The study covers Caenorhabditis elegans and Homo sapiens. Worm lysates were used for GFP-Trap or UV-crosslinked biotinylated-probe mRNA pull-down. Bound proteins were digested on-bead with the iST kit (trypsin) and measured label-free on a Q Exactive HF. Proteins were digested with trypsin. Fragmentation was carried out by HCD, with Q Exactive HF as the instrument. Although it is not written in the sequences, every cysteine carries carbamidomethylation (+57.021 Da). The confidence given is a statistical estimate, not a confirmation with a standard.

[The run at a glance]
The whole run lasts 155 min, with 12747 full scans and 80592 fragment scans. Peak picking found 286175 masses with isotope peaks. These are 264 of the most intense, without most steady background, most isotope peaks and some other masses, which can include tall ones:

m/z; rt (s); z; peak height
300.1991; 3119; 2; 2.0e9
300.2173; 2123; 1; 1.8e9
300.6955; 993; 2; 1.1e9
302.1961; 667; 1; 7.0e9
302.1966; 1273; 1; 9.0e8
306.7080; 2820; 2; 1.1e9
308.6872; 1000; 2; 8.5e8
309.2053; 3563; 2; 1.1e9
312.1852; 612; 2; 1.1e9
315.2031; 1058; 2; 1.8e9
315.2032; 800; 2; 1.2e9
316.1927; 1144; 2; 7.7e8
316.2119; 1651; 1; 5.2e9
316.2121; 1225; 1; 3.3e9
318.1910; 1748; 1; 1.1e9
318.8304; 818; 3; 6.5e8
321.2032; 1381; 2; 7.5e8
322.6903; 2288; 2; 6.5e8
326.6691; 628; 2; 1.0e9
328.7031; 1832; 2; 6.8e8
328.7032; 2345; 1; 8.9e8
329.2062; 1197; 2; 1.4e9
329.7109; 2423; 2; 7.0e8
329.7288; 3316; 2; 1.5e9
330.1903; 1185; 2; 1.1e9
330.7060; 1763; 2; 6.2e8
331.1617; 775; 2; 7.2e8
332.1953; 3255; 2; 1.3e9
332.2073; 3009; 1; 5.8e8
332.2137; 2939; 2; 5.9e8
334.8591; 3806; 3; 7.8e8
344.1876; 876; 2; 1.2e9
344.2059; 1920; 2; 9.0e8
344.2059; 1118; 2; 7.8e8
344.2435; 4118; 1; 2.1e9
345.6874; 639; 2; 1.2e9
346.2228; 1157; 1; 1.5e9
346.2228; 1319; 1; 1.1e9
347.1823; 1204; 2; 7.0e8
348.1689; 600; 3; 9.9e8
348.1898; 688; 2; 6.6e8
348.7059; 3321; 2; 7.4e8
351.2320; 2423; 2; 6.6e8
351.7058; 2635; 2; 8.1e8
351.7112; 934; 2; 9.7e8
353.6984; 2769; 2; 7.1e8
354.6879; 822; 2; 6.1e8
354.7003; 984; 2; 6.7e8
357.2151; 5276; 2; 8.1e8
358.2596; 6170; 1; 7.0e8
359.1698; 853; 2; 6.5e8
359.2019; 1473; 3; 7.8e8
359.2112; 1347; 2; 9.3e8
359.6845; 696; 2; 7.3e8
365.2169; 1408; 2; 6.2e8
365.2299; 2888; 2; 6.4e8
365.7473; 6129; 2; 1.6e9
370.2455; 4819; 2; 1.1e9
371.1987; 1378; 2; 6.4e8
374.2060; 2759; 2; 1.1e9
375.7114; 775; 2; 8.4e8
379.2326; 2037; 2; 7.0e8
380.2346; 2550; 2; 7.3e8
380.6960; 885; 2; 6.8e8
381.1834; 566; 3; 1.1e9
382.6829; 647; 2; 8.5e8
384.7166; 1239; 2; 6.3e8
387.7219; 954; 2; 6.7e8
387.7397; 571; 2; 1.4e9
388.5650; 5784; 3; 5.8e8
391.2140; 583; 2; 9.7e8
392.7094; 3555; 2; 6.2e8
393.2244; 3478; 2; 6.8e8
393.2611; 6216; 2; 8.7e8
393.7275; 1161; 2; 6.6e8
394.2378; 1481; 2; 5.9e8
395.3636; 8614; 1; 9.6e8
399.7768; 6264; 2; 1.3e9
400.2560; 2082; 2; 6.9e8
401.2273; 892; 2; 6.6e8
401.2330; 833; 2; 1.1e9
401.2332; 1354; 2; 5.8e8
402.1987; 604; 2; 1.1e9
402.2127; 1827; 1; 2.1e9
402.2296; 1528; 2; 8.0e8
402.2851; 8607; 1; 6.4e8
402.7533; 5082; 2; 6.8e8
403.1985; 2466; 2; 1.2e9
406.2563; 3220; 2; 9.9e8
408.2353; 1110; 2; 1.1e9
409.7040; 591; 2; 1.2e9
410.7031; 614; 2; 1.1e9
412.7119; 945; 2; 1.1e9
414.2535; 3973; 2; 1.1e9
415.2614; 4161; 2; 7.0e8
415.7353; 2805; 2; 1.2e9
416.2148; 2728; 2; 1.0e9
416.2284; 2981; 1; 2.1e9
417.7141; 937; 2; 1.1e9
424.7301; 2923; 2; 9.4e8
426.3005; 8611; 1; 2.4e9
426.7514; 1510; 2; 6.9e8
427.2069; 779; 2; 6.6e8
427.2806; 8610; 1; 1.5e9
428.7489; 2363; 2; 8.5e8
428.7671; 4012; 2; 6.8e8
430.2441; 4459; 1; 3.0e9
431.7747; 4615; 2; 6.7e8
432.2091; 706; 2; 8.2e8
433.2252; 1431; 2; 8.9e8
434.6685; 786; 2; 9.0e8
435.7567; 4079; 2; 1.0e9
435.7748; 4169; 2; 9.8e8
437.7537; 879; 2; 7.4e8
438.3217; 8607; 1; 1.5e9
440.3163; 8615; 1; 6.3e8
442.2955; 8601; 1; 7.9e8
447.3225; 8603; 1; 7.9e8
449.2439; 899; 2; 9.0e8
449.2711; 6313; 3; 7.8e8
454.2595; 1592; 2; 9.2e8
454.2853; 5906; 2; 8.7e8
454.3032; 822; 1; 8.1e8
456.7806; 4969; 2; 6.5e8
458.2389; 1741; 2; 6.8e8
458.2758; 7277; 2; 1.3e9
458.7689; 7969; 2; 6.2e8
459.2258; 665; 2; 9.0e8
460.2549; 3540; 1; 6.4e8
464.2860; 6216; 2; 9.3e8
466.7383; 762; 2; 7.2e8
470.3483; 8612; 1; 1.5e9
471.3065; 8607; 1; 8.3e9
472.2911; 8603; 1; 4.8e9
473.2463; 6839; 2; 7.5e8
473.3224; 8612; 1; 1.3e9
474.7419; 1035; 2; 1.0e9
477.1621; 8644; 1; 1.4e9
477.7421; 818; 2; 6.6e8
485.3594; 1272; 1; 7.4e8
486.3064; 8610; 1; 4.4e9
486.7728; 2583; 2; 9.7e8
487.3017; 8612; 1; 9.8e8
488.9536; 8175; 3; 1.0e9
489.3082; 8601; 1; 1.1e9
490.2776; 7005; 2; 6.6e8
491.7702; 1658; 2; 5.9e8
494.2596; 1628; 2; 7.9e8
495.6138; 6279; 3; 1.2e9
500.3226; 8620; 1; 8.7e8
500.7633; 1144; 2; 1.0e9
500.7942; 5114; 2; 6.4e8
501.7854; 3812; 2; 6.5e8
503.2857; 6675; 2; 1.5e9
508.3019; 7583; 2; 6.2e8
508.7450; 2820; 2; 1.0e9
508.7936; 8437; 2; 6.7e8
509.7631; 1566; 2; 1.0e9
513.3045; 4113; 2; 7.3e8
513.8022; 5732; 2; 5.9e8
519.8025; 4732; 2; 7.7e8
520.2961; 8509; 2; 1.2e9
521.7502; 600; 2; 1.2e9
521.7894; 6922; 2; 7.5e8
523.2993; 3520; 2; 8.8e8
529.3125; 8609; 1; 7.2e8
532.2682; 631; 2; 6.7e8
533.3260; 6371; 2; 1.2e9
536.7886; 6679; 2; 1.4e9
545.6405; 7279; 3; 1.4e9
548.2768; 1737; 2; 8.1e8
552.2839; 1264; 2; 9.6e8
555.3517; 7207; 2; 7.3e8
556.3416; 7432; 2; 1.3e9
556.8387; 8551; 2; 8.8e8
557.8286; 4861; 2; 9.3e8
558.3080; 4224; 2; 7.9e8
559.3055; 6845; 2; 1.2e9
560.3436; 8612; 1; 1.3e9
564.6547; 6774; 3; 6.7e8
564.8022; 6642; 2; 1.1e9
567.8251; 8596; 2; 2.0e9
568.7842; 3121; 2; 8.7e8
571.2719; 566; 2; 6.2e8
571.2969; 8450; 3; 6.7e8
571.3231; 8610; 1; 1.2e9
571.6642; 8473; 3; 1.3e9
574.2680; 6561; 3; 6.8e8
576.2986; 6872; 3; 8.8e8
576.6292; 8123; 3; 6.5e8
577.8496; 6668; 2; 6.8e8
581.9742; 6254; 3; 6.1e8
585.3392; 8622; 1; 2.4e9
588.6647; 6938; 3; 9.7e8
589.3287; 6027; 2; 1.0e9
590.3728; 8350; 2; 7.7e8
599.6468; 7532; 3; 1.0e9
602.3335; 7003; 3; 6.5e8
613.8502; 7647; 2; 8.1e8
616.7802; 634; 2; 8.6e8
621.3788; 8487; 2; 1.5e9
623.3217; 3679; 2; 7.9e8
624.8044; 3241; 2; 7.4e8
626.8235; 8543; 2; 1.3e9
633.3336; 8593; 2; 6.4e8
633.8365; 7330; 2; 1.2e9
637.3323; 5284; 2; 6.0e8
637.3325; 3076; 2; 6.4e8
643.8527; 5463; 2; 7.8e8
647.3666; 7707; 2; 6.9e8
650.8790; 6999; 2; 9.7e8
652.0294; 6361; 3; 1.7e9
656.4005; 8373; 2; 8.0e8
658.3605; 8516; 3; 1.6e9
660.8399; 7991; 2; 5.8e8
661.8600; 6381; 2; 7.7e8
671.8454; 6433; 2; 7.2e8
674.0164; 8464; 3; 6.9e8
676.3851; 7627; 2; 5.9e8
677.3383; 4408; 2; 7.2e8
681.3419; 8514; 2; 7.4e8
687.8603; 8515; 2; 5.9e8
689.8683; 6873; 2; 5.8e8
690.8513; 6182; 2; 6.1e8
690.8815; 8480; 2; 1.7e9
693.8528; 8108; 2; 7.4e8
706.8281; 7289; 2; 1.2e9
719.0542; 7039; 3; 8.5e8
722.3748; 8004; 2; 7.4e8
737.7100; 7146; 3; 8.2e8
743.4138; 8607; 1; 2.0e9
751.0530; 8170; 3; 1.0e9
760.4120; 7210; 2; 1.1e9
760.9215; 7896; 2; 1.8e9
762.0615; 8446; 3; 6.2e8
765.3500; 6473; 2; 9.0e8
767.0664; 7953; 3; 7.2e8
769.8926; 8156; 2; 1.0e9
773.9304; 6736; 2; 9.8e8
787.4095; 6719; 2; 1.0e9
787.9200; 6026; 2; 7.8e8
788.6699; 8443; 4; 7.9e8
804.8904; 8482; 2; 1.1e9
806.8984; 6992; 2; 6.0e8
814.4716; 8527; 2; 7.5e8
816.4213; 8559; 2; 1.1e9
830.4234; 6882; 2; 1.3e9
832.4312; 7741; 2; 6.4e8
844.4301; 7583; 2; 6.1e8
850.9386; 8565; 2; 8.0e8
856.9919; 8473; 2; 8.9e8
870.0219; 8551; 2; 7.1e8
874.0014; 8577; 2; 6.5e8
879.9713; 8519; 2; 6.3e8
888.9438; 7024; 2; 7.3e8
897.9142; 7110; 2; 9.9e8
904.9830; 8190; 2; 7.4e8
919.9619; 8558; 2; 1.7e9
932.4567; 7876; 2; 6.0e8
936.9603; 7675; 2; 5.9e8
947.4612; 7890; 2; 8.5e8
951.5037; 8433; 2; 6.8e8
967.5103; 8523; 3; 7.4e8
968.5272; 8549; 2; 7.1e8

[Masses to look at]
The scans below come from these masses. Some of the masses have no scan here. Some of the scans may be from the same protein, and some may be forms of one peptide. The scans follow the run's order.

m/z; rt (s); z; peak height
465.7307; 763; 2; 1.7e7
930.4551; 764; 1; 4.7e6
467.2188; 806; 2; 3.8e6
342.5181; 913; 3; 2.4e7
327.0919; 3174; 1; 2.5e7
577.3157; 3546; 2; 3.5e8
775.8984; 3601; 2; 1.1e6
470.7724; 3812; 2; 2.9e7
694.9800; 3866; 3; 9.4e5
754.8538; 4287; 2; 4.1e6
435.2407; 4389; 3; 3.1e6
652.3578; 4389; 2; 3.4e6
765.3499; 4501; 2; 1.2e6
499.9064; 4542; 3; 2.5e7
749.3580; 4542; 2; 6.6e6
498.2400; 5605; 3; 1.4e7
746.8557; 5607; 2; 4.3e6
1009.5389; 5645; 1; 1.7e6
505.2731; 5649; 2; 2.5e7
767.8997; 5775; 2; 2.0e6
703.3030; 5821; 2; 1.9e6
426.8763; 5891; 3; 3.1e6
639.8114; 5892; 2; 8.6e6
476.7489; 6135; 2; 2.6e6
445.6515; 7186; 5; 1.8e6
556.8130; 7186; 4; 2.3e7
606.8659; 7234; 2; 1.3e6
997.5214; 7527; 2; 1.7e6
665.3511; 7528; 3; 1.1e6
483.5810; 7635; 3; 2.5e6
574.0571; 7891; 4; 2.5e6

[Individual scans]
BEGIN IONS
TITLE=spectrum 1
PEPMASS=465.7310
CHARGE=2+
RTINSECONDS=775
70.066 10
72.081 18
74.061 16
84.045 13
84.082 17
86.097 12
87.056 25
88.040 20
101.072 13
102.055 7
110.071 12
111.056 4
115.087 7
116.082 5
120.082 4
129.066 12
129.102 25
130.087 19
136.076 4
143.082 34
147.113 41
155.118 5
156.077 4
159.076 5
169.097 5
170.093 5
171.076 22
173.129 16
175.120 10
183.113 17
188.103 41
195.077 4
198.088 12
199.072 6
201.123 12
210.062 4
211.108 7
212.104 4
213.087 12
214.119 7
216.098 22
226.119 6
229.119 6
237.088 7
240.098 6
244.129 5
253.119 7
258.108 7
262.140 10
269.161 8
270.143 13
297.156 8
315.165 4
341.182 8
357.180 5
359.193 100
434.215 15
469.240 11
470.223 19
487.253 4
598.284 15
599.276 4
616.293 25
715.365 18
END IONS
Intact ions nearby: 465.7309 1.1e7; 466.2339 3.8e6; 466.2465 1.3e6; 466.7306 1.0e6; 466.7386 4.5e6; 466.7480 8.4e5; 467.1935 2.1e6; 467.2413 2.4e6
Possible peptides:
#1 NTVEQPDK (very high)
Source protein: Ribosome biogenesis protein NSA2 homolog (CELE_W09C5.1, G5EFH0)
Assigned peaks:
147.113: y(1)+
262.140: y(2)+
359.193: y(3)+
487.253: y(4)+
244.129: y(4)++
616.293: y(5)+
715.365: y(6)+
216.098: b(2)+
315.165: b(3)+
129.102: y(1)-H2O+
130.087: y(1)-NH3+
341.182: y(3)-H2O+
469.240: y(4)-H2O+
470.223: y(4)-NH3+
598.284: y(5)-H2O+
198.088: b(2)-H2O+
199.072: b(2)-NH3+
297.156: b(3)-H2O+
87.056: a(1)+
188.103: a(2)+
173.129: TV-CO internal
183.113: TV-H2O internal
201.123: TV internal
211.108: VE-H2O internal
213.087: PD internal
226.119: QP internal
229.119: VE internal
240.098: EQ-H2O internal
258.108: EQ internal
357.180: VEQ internal
70.066: imm(P)
72.081: imm(V)
74.061: imm(T)
84.045: imm(E-H2O)
84.082: imm(K-NH3)
88.040: imm(D)
101.072: imm(Q)
102.055: imm(E)

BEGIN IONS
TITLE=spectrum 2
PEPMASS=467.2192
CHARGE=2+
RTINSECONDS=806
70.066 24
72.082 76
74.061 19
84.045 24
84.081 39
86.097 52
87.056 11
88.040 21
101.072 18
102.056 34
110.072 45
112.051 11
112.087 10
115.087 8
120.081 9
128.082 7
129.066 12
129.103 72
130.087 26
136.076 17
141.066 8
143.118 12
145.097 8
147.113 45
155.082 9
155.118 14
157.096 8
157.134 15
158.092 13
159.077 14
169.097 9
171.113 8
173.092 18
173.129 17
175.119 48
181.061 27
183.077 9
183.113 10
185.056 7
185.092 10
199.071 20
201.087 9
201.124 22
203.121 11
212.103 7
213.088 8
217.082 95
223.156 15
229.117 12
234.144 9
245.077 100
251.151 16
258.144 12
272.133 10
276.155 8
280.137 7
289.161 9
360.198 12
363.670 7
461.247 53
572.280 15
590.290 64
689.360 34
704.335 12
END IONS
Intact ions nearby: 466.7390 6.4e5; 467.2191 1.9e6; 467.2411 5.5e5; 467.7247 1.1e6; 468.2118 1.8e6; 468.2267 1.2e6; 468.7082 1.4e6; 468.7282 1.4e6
Possible peptides:
#1 DEVETANR (very high)
Source protein: DUF148 domain-containing protein (CELE_Y47G6A.15, Q65XX4)
Assigned peaks:
175.119: y(1)+
289.161: y(2)+
360.198: y(3)+
461.247: y(4)+
590.290: y(5)+
689.360: y(6)+
245.077: b(2)+
158.092: y(1)-NH3+
272.133: y(2)-NH3+
572.280: y(5)-H2O+
88.040: a(1)+
217.082: a(2)+
72.082: imm(V)
74.061: imm(T)
84.045: imm(E-H2O)
87.056: imm(N)
102.056: imm(E)
112.087: imm(R-NH3)

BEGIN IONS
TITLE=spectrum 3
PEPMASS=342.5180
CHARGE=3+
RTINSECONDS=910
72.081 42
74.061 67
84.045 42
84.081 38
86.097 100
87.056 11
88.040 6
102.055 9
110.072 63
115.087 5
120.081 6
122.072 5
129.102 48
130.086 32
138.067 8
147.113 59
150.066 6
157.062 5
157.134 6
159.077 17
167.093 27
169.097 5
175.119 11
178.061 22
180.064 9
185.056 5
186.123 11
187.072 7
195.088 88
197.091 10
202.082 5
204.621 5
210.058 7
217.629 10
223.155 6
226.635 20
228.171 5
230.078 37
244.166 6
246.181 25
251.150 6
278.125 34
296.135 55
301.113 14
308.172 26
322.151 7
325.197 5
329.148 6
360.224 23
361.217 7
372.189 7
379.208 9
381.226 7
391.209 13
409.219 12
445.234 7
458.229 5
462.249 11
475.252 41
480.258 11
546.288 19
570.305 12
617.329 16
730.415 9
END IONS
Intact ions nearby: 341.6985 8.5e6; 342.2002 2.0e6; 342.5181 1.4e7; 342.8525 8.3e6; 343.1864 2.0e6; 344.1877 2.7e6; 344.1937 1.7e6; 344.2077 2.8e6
Possible peptides: unidentified

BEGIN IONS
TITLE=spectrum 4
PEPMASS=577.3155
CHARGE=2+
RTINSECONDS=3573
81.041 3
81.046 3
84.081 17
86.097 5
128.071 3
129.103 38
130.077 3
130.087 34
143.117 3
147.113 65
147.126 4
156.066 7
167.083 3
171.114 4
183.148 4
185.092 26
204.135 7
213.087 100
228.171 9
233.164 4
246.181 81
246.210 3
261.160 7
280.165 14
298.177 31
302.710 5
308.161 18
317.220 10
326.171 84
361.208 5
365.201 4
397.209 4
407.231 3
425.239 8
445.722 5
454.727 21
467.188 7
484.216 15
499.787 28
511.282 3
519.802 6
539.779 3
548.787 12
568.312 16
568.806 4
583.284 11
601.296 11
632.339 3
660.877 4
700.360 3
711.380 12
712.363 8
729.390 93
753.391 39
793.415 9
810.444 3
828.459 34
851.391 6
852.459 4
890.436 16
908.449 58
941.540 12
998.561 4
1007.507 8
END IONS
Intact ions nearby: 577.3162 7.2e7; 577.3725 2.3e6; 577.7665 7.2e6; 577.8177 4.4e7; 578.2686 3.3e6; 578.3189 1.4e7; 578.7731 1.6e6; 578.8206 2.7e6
Possible peptides:
#1 DPIVPTNVNGK (moderate)
Assigned peaks:
147.113: y(1)+
204.135: y(2)+
632.339: y(6)+
729.390: y(7)+
365.201: y(7)++
828.459: y(8)+
941.540: y(9)+
519.802: y(10)++
213.087: b(2)+
326.171: b(3)+
425.239: b(4)+
1007.507: b(10)+
129.103: y(1)-H2O+
130.087: y(1)-NH3+
711.380: y(7)-H2O+
712.363: y(7)-NH3+
810.444: y(8)-H2O+
308.161: b(3)-H2O+
407.231: b(4)-H2O+
185.092: a(2)+
298.177: a(3)+
568.312: precursor-H2O++
568.806: precursor-NH3++
583.284: PTNVNG internal
84.081: imm(K-NH3)
86.097: imm(L/I)

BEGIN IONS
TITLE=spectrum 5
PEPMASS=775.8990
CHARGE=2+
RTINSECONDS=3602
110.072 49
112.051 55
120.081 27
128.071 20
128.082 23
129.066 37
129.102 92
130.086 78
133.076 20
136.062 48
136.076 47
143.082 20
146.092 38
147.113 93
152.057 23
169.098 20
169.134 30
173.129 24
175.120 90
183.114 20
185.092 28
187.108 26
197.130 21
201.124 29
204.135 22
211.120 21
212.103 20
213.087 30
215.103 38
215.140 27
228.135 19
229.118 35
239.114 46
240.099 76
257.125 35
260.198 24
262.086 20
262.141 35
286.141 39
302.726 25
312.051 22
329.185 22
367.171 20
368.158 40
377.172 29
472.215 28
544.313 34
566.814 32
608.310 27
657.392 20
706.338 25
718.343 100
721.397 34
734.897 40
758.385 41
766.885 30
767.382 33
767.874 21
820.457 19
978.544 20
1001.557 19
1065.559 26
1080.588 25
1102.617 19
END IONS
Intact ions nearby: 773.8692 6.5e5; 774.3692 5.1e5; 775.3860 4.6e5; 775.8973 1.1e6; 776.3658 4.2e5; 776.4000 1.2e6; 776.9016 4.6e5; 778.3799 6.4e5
Possible peptides:
#1 QQQTSGTVLSNM(ox)IK (very high)
Source protein: Ribosome biogenesis protein NSA2 homolog (CELE_W09C5.1, G5EFH0)
Assigned peaks:
147.113: y(1)+
260.198: y(2)+
608.310: y(5)+
721.397: y(6)+
820.457: y(7)+
978.544: y(9)+
1065.559: y(10)+
257.125: b(2)+
129.102: y(1)-H2O+
130.086: y(1)-NH3+
544.313: y(5)-CH4SO+
657.392: y(6)-CH4SO+
1102.617: y(11)-CH4SO+
239.114: b(2)-H2O+
240.099: b(2)-NH3+
367.171: b(3)-H2O+
368.158: b(3)-NH3+
766.885: precursor-H2O++
767.382: precursor-NH3++

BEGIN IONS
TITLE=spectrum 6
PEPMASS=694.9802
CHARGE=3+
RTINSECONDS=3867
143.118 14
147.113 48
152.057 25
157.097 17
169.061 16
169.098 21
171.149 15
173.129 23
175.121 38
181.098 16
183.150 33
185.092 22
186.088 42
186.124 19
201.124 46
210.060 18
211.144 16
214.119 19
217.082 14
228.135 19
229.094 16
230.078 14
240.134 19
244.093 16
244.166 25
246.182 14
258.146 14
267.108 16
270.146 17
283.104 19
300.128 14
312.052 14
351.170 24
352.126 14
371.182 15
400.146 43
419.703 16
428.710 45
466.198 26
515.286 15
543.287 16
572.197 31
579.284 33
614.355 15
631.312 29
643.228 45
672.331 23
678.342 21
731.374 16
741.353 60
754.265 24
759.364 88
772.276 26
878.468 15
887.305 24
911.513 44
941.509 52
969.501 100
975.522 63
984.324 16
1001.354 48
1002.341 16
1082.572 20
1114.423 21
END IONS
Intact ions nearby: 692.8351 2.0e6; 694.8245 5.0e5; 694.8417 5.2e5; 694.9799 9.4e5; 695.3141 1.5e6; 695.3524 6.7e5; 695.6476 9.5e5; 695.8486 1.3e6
Possible peptides:
#1 LRSGEESPLLNDEAGDHED (very high)
Source protein: Major facilitator superfamily (MFS) profile domain-containing protein (CELE_T10C6.6, H2FLL7)
Assigned peaks:
400.146: y(3)+
572.197: y(5)+
643.228: y(6)+
772.276: y(7)+
887.305: y(8)+
1001.354: y(9)+
1114.423: y(10)+
543.287: b(5)+
672.331: b(6)+
759.364: b(7)+
428.710: b(8)++
969.501: b(9)+
1082.572: b(10)+
754.265: y(7)-H2O+
984.324: y(9)-NH3+
741.353: b(7)-H2O+
371.182: b(7)-H2O++
419.703: b(8)-H2O++
941.509: a(9)+
244.093: AGD internal

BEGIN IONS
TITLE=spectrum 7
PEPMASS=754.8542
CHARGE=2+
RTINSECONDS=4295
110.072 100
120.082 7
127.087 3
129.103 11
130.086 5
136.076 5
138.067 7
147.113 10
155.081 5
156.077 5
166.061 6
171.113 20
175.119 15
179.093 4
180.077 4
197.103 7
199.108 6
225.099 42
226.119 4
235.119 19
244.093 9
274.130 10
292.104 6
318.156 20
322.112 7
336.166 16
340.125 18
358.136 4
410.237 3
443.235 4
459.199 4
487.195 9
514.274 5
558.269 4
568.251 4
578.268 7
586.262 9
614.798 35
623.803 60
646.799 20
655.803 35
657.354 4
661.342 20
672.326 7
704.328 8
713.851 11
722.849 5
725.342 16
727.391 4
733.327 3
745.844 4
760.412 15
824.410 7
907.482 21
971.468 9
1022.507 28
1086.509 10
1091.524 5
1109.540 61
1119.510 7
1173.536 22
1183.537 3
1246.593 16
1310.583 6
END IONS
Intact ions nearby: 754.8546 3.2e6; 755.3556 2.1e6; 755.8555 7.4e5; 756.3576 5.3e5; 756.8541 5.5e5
Possible peptides:
#1 TPHSDFVFANAM(ox)R (very high)
Source protein: NADH dehydrogenase [ubiquinone] 1 alpha subcomplex subunit 10, mitochondrial (nuo-4, Q21233)
Assigned peaks:
175.119: y(1)+
578.268: y(5)+
725.342: y(6)+
824.410: y(7)+
971.468: y(8)+
1086.509: y(9)+
1173.536: y(10)+
1310.583: y(11)+
655.803: y(11)++
704.328: y(12)++
199.108: b(2)+
336.166: b(3)+
443.235: y(4)-CH4SO+
514.274: y(5)-CH4SO+
661.342: y(6)-CH4SO+
760.412: y(7)-CH4SO+
907.482: y(8)-CH4SO+
1022.507: y(9)-CH4SO+
1109.540: y(10)-CH4SO+
1246.593: y(11)-CH4SO+
623.803: y(11)-CH4SO++
646.799: y(11)-H2O++
672.326: y(12)-CH4SO++
318.156: b(3)-H2O+
171.113: a(2)+
722.849: precursor-CH4SO++
745.844: precursor-H2O++
340.125: HSD internal
487.195: HSDF internal
110.072: imm(H)
120.082: imm(F)

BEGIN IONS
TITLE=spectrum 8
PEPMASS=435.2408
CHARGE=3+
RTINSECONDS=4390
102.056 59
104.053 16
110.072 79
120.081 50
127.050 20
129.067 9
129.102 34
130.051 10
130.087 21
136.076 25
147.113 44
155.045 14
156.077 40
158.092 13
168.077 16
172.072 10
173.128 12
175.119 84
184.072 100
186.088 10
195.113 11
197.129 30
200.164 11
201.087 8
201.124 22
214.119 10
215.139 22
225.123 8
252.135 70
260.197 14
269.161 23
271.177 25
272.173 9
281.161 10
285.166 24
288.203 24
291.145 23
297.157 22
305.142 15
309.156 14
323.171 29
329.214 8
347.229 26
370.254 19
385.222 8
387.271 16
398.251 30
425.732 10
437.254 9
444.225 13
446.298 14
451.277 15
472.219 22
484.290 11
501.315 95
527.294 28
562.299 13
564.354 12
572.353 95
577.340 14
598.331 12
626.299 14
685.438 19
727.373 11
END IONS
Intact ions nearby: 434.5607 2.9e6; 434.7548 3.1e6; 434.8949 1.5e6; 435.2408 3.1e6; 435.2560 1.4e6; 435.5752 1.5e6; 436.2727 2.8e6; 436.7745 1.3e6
Possible peptides:
#1 RQLEAEMVSLK (very high)
Source protein: DUF148 domain-containing protein (CELE_Y47G6A.15, Q65XX4)
Assigned peaks:
147.113: y(1)+
260.197: y(2)+
347.229: y(3)+
446.298: y(4)+
577.340: y(5)+
285.166: b(2)+
398.251: b(3)+
527.294: b(4)+
598.331: b(5)+
727.373: b(6)+
129.102: y(1)-H2O+
130.087: y(1)-NH3+
329.214: y(3)-H2O+
215.139: y(4)-NH3++
370.254: a(3)+
102.056: imm(E)
104.053: imm(M)

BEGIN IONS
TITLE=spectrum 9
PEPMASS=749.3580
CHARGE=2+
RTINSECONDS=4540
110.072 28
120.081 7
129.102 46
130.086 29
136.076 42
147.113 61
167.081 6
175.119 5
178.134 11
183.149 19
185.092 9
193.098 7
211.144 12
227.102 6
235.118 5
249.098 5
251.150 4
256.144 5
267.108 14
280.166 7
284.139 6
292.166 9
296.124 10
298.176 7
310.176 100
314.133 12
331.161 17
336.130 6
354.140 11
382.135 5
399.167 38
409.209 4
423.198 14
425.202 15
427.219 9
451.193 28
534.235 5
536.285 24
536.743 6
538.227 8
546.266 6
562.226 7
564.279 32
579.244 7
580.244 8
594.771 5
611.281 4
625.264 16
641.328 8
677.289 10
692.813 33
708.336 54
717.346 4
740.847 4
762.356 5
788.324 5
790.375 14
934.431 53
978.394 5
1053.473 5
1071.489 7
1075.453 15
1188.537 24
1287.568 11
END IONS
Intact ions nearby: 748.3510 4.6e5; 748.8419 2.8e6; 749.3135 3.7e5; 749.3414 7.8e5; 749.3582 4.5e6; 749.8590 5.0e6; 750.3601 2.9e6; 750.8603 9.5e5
Possible peptides:
#1 LPSEHPEPWDYK (very high)
Source protein: NADH dehydrogenase [ubiquinone] 1 alpha subcomplex subunit 10, mitochondrial (nuo-4, Q21233)
Assigned peaks:
147.113: y(1)+
310.176: y(2)+
425.202: y(3)+
611.281: y(4)+
708.336: y(5)+
934.431: y(7)+
1071.489: y(8)+
1287.568: y(10)+
692.813: y(11)++
211.144: b(2)+
298.176: b(3)+
427.219: b(4)+
564.279: b(5)+
790.375: b(7)+
1188.537: b(10)+
594.771: b(10)++
129.102: y(1)-H2O+
130.086: y(1)-NH3+
292.166: y(2)-H2O+
1053.473: y(8)-H2O+
280.166: b(3)-H2O+
409.209: b(4)-H2O+
546.266: b(5)-H2O+
183.149: a(2)+
536.285: a(5)+
740.847: precursor-NH3++
167.081: PS-H2O internal
185.092: PS internal
227.102: PE internal
235.118: HP internal
249.098: EH-H2O internal
256.144: PW-CO internal
267.108: EH internal
284.139: PW internal
296.124: PSE-H2O internal
314.133: PSE internal
336.130: SEH-H2O internal
354.140: SEH internal
399.167: PWD internal
451.193: PSEH internal
562.226: PWDY internal
625.264: PEPWD internal
677.289: PSEHPE internal
788.324: PEPWDY internal
110.072: imm(H)
136.076: imm(Y)

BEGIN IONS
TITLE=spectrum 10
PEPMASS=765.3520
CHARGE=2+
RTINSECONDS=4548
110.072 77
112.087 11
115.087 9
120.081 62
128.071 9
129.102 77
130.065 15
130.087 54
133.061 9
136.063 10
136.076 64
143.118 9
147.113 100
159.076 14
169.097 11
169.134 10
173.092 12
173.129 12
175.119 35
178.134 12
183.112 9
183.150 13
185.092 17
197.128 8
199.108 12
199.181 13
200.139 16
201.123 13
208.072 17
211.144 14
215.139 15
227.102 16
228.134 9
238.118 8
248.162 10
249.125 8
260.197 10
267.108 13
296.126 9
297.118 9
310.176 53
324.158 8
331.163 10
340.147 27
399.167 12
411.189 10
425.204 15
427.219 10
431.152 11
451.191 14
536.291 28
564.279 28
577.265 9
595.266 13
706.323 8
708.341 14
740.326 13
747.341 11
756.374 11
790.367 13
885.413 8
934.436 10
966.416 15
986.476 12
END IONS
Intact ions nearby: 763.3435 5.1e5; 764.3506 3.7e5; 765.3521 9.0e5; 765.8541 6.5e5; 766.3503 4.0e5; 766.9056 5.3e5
Compared with scan 9, this peptide measures about 31.99 Da heavier. Shared peaks include that scan's b(2)+, b(4)+, b(5)+, b(7)+, y(1)+, y(2)+ and y(3)+. Shifted by that mass: scan 9's y(5)+ to 740.326, y(7)+ to 966.416.
Possible peptides:
#1 LPSEHPEPW(diox)DYK (high)
Source protein: NADH dehydrogenase [ubiquinone] 1 alpha subcomplex subunit 10, mitochondrial (nuo-4, Q21233)
Assigned peaks:
147.113: y(1)+
310.176: y(2)+
425.204: y(3)+
740.326: y(5)+
966.416: y(7)+
211.144: b(2)+
427.219: b(4)+
564.279: b(5)+
790.367: b(7)+
129.102: y(1)-H2O+
130.087: y(1)-NH3+
183.150: a(2)+
324.158: PEP internal
451.191: PSEH internal
110.072: imm(H)
136.076: imm(Y)

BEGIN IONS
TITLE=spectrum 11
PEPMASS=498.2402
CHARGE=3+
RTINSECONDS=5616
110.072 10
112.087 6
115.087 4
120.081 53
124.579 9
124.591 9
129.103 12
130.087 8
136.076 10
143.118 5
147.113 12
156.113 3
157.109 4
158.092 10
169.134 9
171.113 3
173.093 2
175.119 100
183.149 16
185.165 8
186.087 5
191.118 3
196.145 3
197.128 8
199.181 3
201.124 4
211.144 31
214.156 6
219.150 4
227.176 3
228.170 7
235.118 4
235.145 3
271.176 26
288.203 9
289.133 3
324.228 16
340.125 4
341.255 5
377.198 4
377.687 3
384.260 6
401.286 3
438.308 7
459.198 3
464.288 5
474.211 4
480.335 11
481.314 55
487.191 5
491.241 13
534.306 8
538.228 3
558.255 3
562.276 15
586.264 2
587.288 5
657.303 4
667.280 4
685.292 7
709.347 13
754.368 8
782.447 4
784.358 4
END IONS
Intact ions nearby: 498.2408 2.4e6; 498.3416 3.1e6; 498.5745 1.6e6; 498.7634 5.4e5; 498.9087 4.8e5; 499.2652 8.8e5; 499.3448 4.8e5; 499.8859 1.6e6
Relative to scan 7, this peptide measures about 16.00 Da lighter. The peaks in common include scan 7's y(1)+. Moved by the same mass: that scan's y(5)+ to 562.276, y(6)+ to 709.347.
Possible peptides:
#1 TPHSDFVFANAMR (very high)
Source protein: NADH dehydrogenase [ubiquinone] 1 alpha subcomplex subunit 10, mitochondrial (nuo-4, Q21233)
Assigned peaks:
175.119: y(1)+
377.198: y(3)+
491.241: y(4)+
562.276: y(5)+
709.347: y(6)+
538.228: b(5)+
685.292: b(6)+
784.358: b(7)+
157.109: y(1)-H2O+
158.092: y(1)-NH3+
289.133: y(2)-NH3+
474.211: y(4)-NH3+
667.280: b(6)-H2O+
171.113: a(2)+
657.303: a(6)+
340.125: HSD internal
487.191: HSDF internal
110.072: imm(H)
112.087: imm(R-NH3)
120.081: imm(F)

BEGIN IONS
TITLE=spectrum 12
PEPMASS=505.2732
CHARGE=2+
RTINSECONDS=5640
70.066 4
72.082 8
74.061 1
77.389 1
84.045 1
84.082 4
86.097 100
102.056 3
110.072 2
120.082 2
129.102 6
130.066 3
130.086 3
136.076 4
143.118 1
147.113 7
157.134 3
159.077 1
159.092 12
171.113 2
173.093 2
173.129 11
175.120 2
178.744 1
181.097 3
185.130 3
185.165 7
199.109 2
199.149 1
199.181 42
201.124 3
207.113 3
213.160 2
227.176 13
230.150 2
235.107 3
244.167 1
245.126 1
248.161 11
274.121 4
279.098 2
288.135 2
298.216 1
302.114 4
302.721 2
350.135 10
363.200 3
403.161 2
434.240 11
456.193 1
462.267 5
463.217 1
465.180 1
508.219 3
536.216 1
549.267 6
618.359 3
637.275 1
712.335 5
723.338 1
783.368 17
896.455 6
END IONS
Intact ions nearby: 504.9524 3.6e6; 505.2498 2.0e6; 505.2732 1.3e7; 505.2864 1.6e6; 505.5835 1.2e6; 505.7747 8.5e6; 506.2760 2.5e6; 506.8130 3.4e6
Possible peptides:
#1 ILAYDWTK (very high)
Source protein: NADH dehydrogenase [ubiquinone] 1 alpha subcomplex subunit 10, mitochondrial (nuo-4, Q21233)
Assigned peaks:
147.113: y(1)+
248.161: y(2)+
434.240: y(3)+
549.267: y(4)+
712.335: y(5)+
783.368: y(6)+
896.455: y(7)+
227.176: b(2)+
298.216: b(3)+
129.102: y(1)-H2O+
130.086: y(1)-NH3+
230.150: y(2)-H2O+
199.181: a(2)+
157.134: LA-CO internal
185.130: LA internal
207.113: AY-CO internal
235.107: AY internal
274.121: DW-CO internal
279.098: YD internal
288.135: WT internal
302.114: DW internal
350.135: AYD internal
403.161: DWT internal
463.217: LAYD internal
465.180: YDW internal
536.216: AYDW internal
74.061: imm(T)
84.082: imm(K-NH3)
86.097: imm(L/I)
136.076: imm(Y)
159.092: imm(W)

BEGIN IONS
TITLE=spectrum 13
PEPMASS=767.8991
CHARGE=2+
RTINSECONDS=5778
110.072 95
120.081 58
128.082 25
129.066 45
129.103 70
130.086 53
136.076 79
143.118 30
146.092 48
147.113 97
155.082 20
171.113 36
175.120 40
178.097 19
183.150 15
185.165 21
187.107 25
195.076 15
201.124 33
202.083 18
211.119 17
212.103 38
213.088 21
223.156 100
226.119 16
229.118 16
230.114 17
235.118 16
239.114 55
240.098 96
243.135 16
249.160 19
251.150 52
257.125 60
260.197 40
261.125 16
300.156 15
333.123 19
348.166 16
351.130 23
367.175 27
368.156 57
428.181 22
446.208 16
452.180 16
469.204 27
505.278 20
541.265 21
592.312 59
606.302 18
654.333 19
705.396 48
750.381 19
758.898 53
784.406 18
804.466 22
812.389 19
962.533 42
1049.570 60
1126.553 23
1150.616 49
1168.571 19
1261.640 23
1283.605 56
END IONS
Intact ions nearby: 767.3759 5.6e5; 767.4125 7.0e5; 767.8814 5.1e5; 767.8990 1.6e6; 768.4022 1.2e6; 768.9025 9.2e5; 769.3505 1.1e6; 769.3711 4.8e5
Relative to scan 5, the neutral mass is about 16.00 Da lighter. Shared peaks include scan 5's b(2)+, y(1)+ and y(2)+. Moved by the same mass: that scan's y(5)+ to 592.312, y(6)+ to 705.396, y(7)+ to 804.466, y(9)+ to 962.533, y(10)+ to 1049.570.
Possible peptides:
#1 QQQTSGTVLSNMIK (very high)
Source protein: Ribosome biogenesis protein NSA2 homolog (CELE_W09C5.1, G5EFH0)
Assigned peaks:
147.113: y(1)+
260.197: y(2)+
505.278: y(4)+
592.312: y(5)+
705.396: y(6)+
804.466: y(7)+
962.533: y(9)+
1049.570: y(10)+
1150.616: y(11)+
257.125: b(2)+
129.103: y(1)-H2O+
130.086: y(1)-NH3+
1261.640: y(12)-NH3+
239.114: b(2)-H2O+
240.098: b(2)-NH3+
367.175: b(3)-H2O+
368.156: b(3)-NH3+
469.204: b(4)-NH3+
812.389: b(8)-H2O+
1126.553: b(11)-H2O+
758.898: precursor-H2O++
201.124: TV internal
202.083: SN internal
212.103: QT-H2O internal
230.114: QT internal
333.123: SNM internal
446.208: LSNM internal

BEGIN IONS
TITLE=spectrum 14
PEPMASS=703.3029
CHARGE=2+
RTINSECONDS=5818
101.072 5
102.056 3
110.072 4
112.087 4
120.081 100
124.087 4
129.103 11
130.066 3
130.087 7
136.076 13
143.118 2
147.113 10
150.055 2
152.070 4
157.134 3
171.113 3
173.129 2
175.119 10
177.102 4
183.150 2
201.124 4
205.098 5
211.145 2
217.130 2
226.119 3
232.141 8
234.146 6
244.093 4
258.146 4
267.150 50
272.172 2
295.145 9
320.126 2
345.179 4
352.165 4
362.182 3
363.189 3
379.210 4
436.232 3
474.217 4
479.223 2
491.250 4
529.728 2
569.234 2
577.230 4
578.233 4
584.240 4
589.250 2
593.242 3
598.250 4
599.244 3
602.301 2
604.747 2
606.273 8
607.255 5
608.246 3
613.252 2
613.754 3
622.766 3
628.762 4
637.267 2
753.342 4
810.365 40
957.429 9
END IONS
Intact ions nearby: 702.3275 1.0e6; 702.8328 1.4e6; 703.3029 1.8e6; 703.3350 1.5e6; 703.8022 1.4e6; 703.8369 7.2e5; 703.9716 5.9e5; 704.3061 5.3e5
Possible peptides: no confident match

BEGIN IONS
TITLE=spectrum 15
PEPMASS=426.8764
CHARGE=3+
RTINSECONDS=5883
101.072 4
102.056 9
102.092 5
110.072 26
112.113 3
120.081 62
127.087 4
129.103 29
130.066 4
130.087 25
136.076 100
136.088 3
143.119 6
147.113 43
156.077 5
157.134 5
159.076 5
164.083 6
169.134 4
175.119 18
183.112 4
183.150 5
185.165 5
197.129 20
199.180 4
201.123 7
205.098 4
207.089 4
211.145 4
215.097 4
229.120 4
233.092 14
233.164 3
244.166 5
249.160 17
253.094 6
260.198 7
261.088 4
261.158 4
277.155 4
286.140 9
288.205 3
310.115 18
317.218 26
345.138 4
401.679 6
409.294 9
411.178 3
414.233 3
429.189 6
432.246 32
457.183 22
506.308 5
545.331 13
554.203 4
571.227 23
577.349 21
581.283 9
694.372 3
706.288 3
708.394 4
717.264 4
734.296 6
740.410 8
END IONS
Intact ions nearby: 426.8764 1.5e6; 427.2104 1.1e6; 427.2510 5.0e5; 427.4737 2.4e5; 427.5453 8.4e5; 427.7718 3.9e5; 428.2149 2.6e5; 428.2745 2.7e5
Possible peptides:
#1 HN(deam)GFNYIDGLK (very high)
Source protein: NADH dehydrogenase [ubiquinone] 1 alpha subcomplex subunit 10, mitochondrial (nuo-4, Q21233)
Assigned peaks:
147.113: y(1)+
260.198: y(2)+
317.218: y(3)+
432.246: y(4)+
545.331: y(5)+
708.394: y(6)+
253.094: b(2)+
310.115: b(3)+
457.183: b(4)+
571.227: b(5)+
734.296: b(6)+
129.103: y(1)-H2O+
130.087: y(1)-NH3+
414.233: y(4)-H2O+
554.203: b(5)-NH3+
717.264: b(6)-NH3+
429.189: a(4)+
201.123: ID-CO internal
205.098: GF internal
229.120: ID internal
249.160: YI-CO internal
277.155: YI internal
286.140: IDG internal
110.072: imm(H)
120.081: imm(F)
136.076: imm(Y)

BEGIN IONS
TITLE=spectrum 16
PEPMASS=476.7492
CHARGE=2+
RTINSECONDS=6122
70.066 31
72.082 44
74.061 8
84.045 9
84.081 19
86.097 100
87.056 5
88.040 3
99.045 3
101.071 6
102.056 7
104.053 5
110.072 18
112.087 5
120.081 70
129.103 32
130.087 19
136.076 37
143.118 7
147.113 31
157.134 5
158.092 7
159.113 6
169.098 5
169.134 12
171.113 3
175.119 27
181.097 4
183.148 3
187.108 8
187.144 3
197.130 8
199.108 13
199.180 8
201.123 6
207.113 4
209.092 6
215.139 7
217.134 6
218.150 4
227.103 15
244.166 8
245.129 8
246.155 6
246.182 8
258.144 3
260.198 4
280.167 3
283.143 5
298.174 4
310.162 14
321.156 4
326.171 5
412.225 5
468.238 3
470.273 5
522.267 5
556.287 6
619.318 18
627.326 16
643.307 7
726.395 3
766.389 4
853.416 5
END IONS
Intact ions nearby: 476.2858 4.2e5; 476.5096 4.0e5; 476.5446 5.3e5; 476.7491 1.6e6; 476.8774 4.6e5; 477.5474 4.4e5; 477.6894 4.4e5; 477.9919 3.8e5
Possible peptides:
#1 VSFPFEAR (very high)
Source protein: KH domain-containing protein hrpk-2 (hrpk-2, P34307)
Assigned peaks:
175.119: y(1)+
246.155: y(2)+
522.267: y(4)+
619.318: y(5)+
310.162: y(5)++
766.389: y(6)+
853.416: y(7)+
187.108: b(2)+
158.092: y(1)-NH3+
169.098: b(2)-H2O+
159.113: a(2)+
468.238: precursor-NH3++
70.066: imm(P)
72.082: imm(V)
84.045: imm(E-H2O)
102.056: imm(E)
112.087: imm(R-NH3)
120.081: imm(F)

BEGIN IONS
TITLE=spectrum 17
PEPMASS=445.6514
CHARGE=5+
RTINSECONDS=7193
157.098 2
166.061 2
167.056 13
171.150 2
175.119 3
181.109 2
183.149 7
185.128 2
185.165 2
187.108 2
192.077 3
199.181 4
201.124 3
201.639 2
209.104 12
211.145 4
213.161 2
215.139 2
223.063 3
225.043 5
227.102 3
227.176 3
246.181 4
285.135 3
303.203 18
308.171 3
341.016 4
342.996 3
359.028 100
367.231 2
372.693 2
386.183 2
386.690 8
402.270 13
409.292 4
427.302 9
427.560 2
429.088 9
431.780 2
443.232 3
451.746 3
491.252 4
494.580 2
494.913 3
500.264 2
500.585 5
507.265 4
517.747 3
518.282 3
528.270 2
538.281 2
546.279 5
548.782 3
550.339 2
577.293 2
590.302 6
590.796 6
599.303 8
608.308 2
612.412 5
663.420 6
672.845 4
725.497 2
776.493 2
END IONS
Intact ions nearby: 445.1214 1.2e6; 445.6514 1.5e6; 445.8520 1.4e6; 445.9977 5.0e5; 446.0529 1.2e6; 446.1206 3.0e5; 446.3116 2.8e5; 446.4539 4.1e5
Possible peptides:
#1 AHVTHPELQTTFHLPIVGVK (very high)
Source protein: Ribosome biogenesis protein NSA2 homolog (CELE_W09C5.1, G5EFH0)
Assigned peaks:
246.181: y(2)+
303.203: y(3)+
402.270: y(4)+
201.639: y(4)++
612.412: y(6)+
725.497: y(7)+
431.780: y(8)++
209.104: b(2)+
308.171: b(3)+
546.279: b(5)+
386.690: b(7)++
443.232: b(8)++
507.265: b(9)++
608.308: b(11)++
500.585: b(13)+++
538.281: b(14)+++
528.270: b(5)-H2O+
548.782: b(10)-H2O++
599.303: b(11)-H2O++
672.845: b(12)-H2O++
181.109: a(2)+
518.282: a(5)+
386.183: TFH internal

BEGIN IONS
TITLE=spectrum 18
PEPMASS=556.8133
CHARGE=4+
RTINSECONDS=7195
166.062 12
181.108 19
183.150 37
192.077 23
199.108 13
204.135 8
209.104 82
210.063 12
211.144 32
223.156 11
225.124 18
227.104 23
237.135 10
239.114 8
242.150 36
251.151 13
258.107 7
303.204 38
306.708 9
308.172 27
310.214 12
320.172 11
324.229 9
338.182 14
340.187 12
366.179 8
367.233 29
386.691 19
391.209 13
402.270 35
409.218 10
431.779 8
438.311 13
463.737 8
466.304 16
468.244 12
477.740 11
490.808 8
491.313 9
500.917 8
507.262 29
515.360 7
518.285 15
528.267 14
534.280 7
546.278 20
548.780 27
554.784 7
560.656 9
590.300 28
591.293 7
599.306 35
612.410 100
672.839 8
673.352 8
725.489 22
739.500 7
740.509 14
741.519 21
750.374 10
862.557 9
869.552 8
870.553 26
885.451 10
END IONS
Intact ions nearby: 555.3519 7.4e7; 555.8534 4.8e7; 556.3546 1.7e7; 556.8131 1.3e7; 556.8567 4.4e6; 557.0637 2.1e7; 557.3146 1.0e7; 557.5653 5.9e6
The same neutral mass as scan 17, in a different charge state and at about the same time. The peaks in common include scan 17's b(5)+, b(7)++, b(9)++, y(3)+, y(4)+, y(6)+, y(7)+ and y(8)++.
Possible peptides:
#1 AHVTHPELQTTFHLPIVGVK (very high)
Source protein: Ribosome biogenesis protein NSA2 homolog (CELE_W09C5.1, G5EFH0)
Assigned peaks:
303.204: y(3)+
402.270: y(4)+
515.360: y(5)+
612.410: y(6)+
306.708: y(6)++
725.489: y(7)+
862.557: y(8)+
431.779: y(8)++
209.104: b(2)+
308.172: b(3)+
409.218: b(4)+
546.278: b(5)+
386.691: b(7)++
885.451: b(8)+
507.262: b(9)++
750.374: b(13)++
391.209: b(4)-H2O+
528.267: b(5)-H2O+
548.780: b(10)-H2O++
599.306: b(11)-H2O++
672.839: b(12)-H2O++
181.108: a(2)+
518.285: a(5)+
183.150: LP-CO internal
199.108: PE-CO internal
211.144: LP internal
223.156: HL-CO internal
227.104: PE internal
237.135: HV internal
239.114: TH internal
242.150: LQ internal
251.151: HL internal
310.214: PIV internal
320.172: HVT-H2O internal
324.229: LPI internal
338.182: HVT internal
340.187: PEL internal
367.233: PIVG internal
466.304: PIVGV internal
468.244: PELQ internal

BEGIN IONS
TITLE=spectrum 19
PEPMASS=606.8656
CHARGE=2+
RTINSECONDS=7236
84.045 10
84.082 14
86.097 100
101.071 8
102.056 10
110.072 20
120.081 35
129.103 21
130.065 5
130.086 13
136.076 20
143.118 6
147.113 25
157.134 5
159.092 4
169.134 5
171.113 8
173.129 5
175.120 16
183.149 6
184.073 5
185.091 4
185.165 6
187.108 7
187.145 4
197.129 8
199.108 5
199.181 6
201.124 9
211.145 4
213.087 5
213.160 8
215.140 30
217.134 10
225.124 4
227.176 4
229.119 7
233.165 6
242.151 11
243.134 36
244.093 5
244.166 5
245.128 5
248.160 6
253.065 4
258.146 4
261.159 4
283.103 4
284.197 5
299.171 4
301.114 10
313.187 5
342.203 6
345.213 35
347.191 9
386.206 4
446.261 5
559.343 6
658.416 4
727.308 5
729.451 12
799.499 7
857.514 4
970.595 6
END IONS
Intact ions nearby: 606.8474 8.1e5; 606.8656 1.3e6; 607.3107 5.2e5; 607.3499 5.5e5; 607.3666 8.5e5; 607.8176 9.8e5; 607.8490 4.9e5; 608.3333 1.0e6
Possible peptides:
#1 IELQAVLVAEK (very high)
Source protein: HTH OST-type domain-containing protein (lotr-1, A5Z2T6)
Assigned peaks:
147.113: y(1)+
347.191: y(3)+
446.261: y(4)+
559.343: y(5)+
658.416: y(6)+
729.451: y(7)+
857.514: y(8)+
970.595: y(9)+
243.134: b(2)+
129.103: y(1)-H2O+
130.086: y(1)-NH3+
258.146: y(2)-H2O+
225.124: b(2)-H2O+
215.140: a(2)+
284.197: AVL internal
299.171: QAV internal
313.187: LQA internal
84.045: imm(E-H2O)
84.082: imm(K-NH3)
86.097: imm(L/I)
101.071: imm(Q)
102.056: imm(E)

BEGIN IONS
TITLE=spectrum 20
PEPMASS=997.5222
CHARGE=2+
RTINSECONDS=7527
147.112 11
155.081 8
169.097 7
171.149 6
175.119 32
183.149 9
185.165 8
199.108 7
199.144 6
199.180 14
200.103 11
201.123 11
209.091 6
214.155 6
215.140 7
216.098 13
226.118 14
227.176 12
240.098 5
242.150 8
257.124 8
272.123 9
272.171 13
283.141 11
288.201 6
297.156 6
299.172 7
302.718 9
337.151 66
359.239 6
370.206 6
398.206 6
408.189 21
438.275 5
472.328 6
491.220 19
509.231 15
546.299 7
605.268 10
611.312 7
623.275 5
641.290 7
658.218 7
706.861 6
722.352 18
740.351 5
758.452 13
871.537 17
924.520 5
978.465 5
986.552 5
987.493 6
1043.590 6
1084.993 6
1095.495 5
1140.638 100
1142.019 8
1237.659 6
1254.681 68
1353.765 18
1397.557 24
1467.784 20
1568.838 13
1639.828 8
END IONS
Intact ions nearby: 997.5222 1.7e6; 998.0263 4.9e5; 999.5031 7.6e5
Possible peptides:
#1 EPQATNVNPGDISAQLALR (very high)
Source protein: Probable N-acetylgalactosaminyltransferase 7 (gly-7, O61397)
Assigned peaks:
175.119: y(1)+
288.201: y(2)+
359.239: y(3)+
472.328: y(4)+
758.452: y(7)+
871.537: y(8)+
986.552: y(9)+
1043.590: y(10)+
1140.638: y(11)+
1254.681: y(12)+
1353.765: y(13)+
1467.784: y(14)+
1568.838: y(15)+
641.290: b(6)+
740.351: b(7)+
1237.659: y(12)-NH3+
209.091: b(2)-H2O+
337.151: b(3)-H2O+
408.189: b(4)-H2O+
509.231: b(5)-H2O+
623.275: b(6)-H2O+
722.352: b(7)-H2O+
199.108: a(2)+
155.081: PG internal
200.103: QA internal
201.123: IS internal
214.155: QL-CO internal
216.098: TN internal
226.118: PQ internal
242.150: QL internal
297.156: PQA internal
398.206: PQAT internal
611.312: PQATNV internal

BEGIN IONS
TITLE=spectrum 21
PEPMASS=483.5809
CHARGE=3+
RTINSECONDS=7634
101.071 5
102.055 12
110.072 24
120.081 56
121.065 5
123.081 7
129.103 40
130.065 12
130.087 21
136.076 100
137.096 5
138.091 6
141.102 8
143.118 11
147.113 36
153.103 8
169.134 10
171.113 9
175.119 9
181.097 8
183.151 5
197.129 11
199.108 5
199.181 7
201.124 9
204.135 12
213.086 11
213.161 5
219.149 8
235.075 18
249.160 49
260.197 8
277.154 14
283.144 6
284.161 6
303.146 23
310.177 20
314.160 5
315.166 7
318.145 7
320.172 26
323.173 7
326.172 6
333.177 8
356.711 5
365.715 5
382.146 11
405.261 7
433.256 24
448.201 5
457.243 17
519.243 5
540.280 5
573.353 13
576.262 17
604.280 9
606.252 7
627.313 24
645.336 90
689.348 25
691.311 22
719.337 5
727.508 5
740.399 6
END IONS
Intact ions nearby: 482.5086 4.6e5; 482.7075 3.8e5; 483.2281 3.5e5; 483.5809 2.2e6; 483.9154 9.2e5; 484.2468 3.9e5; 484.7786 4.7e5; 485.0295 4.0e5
Possible peptides:
#1 YRLPDISM(ox)FYK (very high)
Source protein: NADH dehydrogenase [ubiquinone] 1 alpha subcomplex subunit 10, mitochondrial (nuo-4, Q21233)
Assigned peaks:
147.113: y(1)+
310.177: y(2)+
457.243: y(3)+
604.280: y(4)+
691.311: y(5)+
320.172: b(2)+
433.256: b(3)+
645.336: b(5)+
323.173: b(5)++
129.103: y(1)-H2O+
130.087: y(1)-NH3+
540.280: y(4)-CH4SO+
627.313: y(5)-CH4SO+
740.399: y(6)-CH4SO+
303.146: b(2)-NH3+
405.261: a(3)+
201.124: IS internal
213.086: PD internal
235.075: SM(ox) internal
326.172: LPD internal
382.146: SM(ox)F internal
120.081: imm(F)
136.076: imm(Y)

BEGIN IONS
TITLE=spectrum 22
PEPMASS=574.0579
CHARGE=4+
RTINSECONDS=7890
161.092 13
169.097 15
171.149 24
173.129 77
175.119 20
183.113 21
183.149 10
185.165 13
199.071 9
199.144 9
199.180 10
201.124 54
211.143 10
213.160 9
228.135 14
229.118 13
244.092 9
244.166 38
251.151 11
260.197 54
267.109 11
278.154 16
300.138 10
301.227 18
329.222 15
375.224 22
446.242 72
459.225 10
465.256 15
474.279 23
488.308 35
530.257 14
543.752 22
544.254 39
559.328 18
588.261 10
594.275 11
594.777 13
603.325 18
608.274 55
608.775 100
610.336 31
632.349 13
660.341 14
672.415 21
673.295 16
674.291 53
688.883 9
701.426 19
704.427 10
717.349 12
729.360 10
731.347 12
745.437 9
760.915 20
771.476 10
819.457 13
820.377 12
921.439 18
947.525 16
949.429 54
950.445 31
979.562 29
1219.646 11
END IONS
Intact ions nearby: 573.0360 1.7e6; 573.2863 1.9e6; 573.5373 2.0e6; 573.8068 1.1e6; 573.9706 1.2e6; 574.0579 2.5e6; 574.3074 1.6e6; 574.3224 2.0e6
Possible peptides:
#1 GAVTSSDANIIHFPHSALDVIK isolated at M+1 (high)
Source protein: HTH OST-type domain-containing protein (lotr-1, A5Z2T6)
Assigned peaks:
260.197: y(2)+
745.437: y(7)+
979.562: y(9)+
632.349: y(11)++
688.883: y(12)++
228.135: b(3)+

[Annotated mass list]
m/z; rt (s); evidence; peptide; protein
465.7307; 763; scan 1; NTVEQPDK; Ribosome biogenesis protein NSA2 homolog (G5EFH0)
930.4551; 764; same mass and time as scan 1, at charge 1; NTVEQPDK; Ribosome biogenesis protein NSA2 homolog (G5EFH0)
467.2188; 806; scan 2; DEVETANR; DUF148 domain-containing protein (Q65XX4)
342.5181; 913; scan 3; no label; -
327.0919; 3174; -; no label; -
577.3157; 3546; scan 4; DPIVPTNVNGK (uncertain); -
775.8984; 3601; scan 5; QQQTSGTVLSNM(ox)IK; Ribosome biogenesis protein NSA2 homolog (G5EFH0)
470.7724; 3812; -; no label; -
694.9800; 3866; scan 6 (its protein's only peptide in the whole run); LRSGEESPLLNDEAGDHED; Major facilitator superfamily (MFS) profile domain-containing protein (H2FLL7) (rests on one peptide)
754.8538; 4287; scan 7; TPHSDFVFANAM(ox)R; nuo-4
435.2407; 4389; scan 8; RQLEAEMVSLK; DUF148 domain-containing protein (Q65XX4)
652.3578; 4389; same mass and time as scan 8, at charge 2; RQLEAEMVSLK; DUF148 domain-containing protein (Q65XX4)
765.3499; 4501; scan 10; LPSEHPEPW(diox)DYK; nuo-4
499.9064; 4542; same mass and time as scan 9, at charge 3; LPSEHPEPWDYK; nuo-4
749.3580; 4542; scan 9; LPSEHPEPWDYK; nuo-4
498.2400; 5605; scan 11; TPHSDFVFANAMR; nuo-4
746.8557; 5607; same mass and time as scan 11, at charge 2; TPHSDFVFANAMR; nuo-4
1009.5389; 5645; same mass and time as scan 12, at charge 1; ILAYDWTK; nuo-4
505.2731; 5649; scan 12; ILAYDWTK; nuo-4
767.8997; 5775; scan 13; QQQTSGTVLSNMIK; Ribosome biogenesis protein NSA2 homolog (G5EFH0)
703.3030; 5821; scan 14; no label; -
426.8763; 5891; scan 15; HN(deam)GFNYIDGLK; nuo-4
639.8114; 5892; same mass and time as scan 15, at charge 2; HN(deam)GFNYIDGLK; nuo-4
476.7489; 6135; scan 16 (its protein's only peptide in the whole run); VSFPFEAR; hrpk-2 (rests on one peptide)
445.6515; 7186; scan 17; AHVTHPELQTTFHLPIVGVK; Ribosome biogenesis protein NSA2 homolog (G5EFH0)
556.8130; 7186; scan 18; AHVTHPELQTTFHLPIVGVK; Ribosome biogenesis protein NSA2 homolog (G5EFH0)
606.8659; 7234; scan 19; IELQAVLVAEK; lotr-1
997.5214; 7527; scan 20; EPQATNVNPGDISAQLALR; gly-7
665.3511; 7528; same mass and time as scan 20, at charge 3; EPQATNVNPGDISAQLALR; gly-7
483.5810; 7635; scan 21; YRLPDISM(ox)FYK; nuo-4
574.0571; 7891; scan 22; GAVTSSDANIIHFPHSALDVIK isolated at M+1; lotr-1

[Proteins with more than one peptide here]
- Scans 1, 5, 13, 17 and 18: 3 peptides of Ribosome biogenesis protein NSA2 homolog (CELE_W09C5.1, G5EFH0). These scans cover residues 75-82, 93-106 and 180-199 of its 259 residues.
- Scans 2 and 8: 2 peptides of DUF148 domain-containing protein (CELE_Y47G6A.15, Q65XX4). These scans cover residues 82-92 and 135-142 of its 278 residues.
- Scans 7, 9, 10, 11, 12, 15 and 21: 5 peptides of NADH dehydrogenase [ubiquinone] 1 alpha subcomplex subunit 10, mitochondrial (nuo-4, Q21233). These scans cover residues 39-61, 129-139, 180-192 and 274-281 of its 436 residues.
- Scans 19 and 22: 2 peptides of HTH OST-type domain-containing protein (lotr-1, A5Z2T6). These scans cover residues 45-55 and 713-734 of its 855 residues.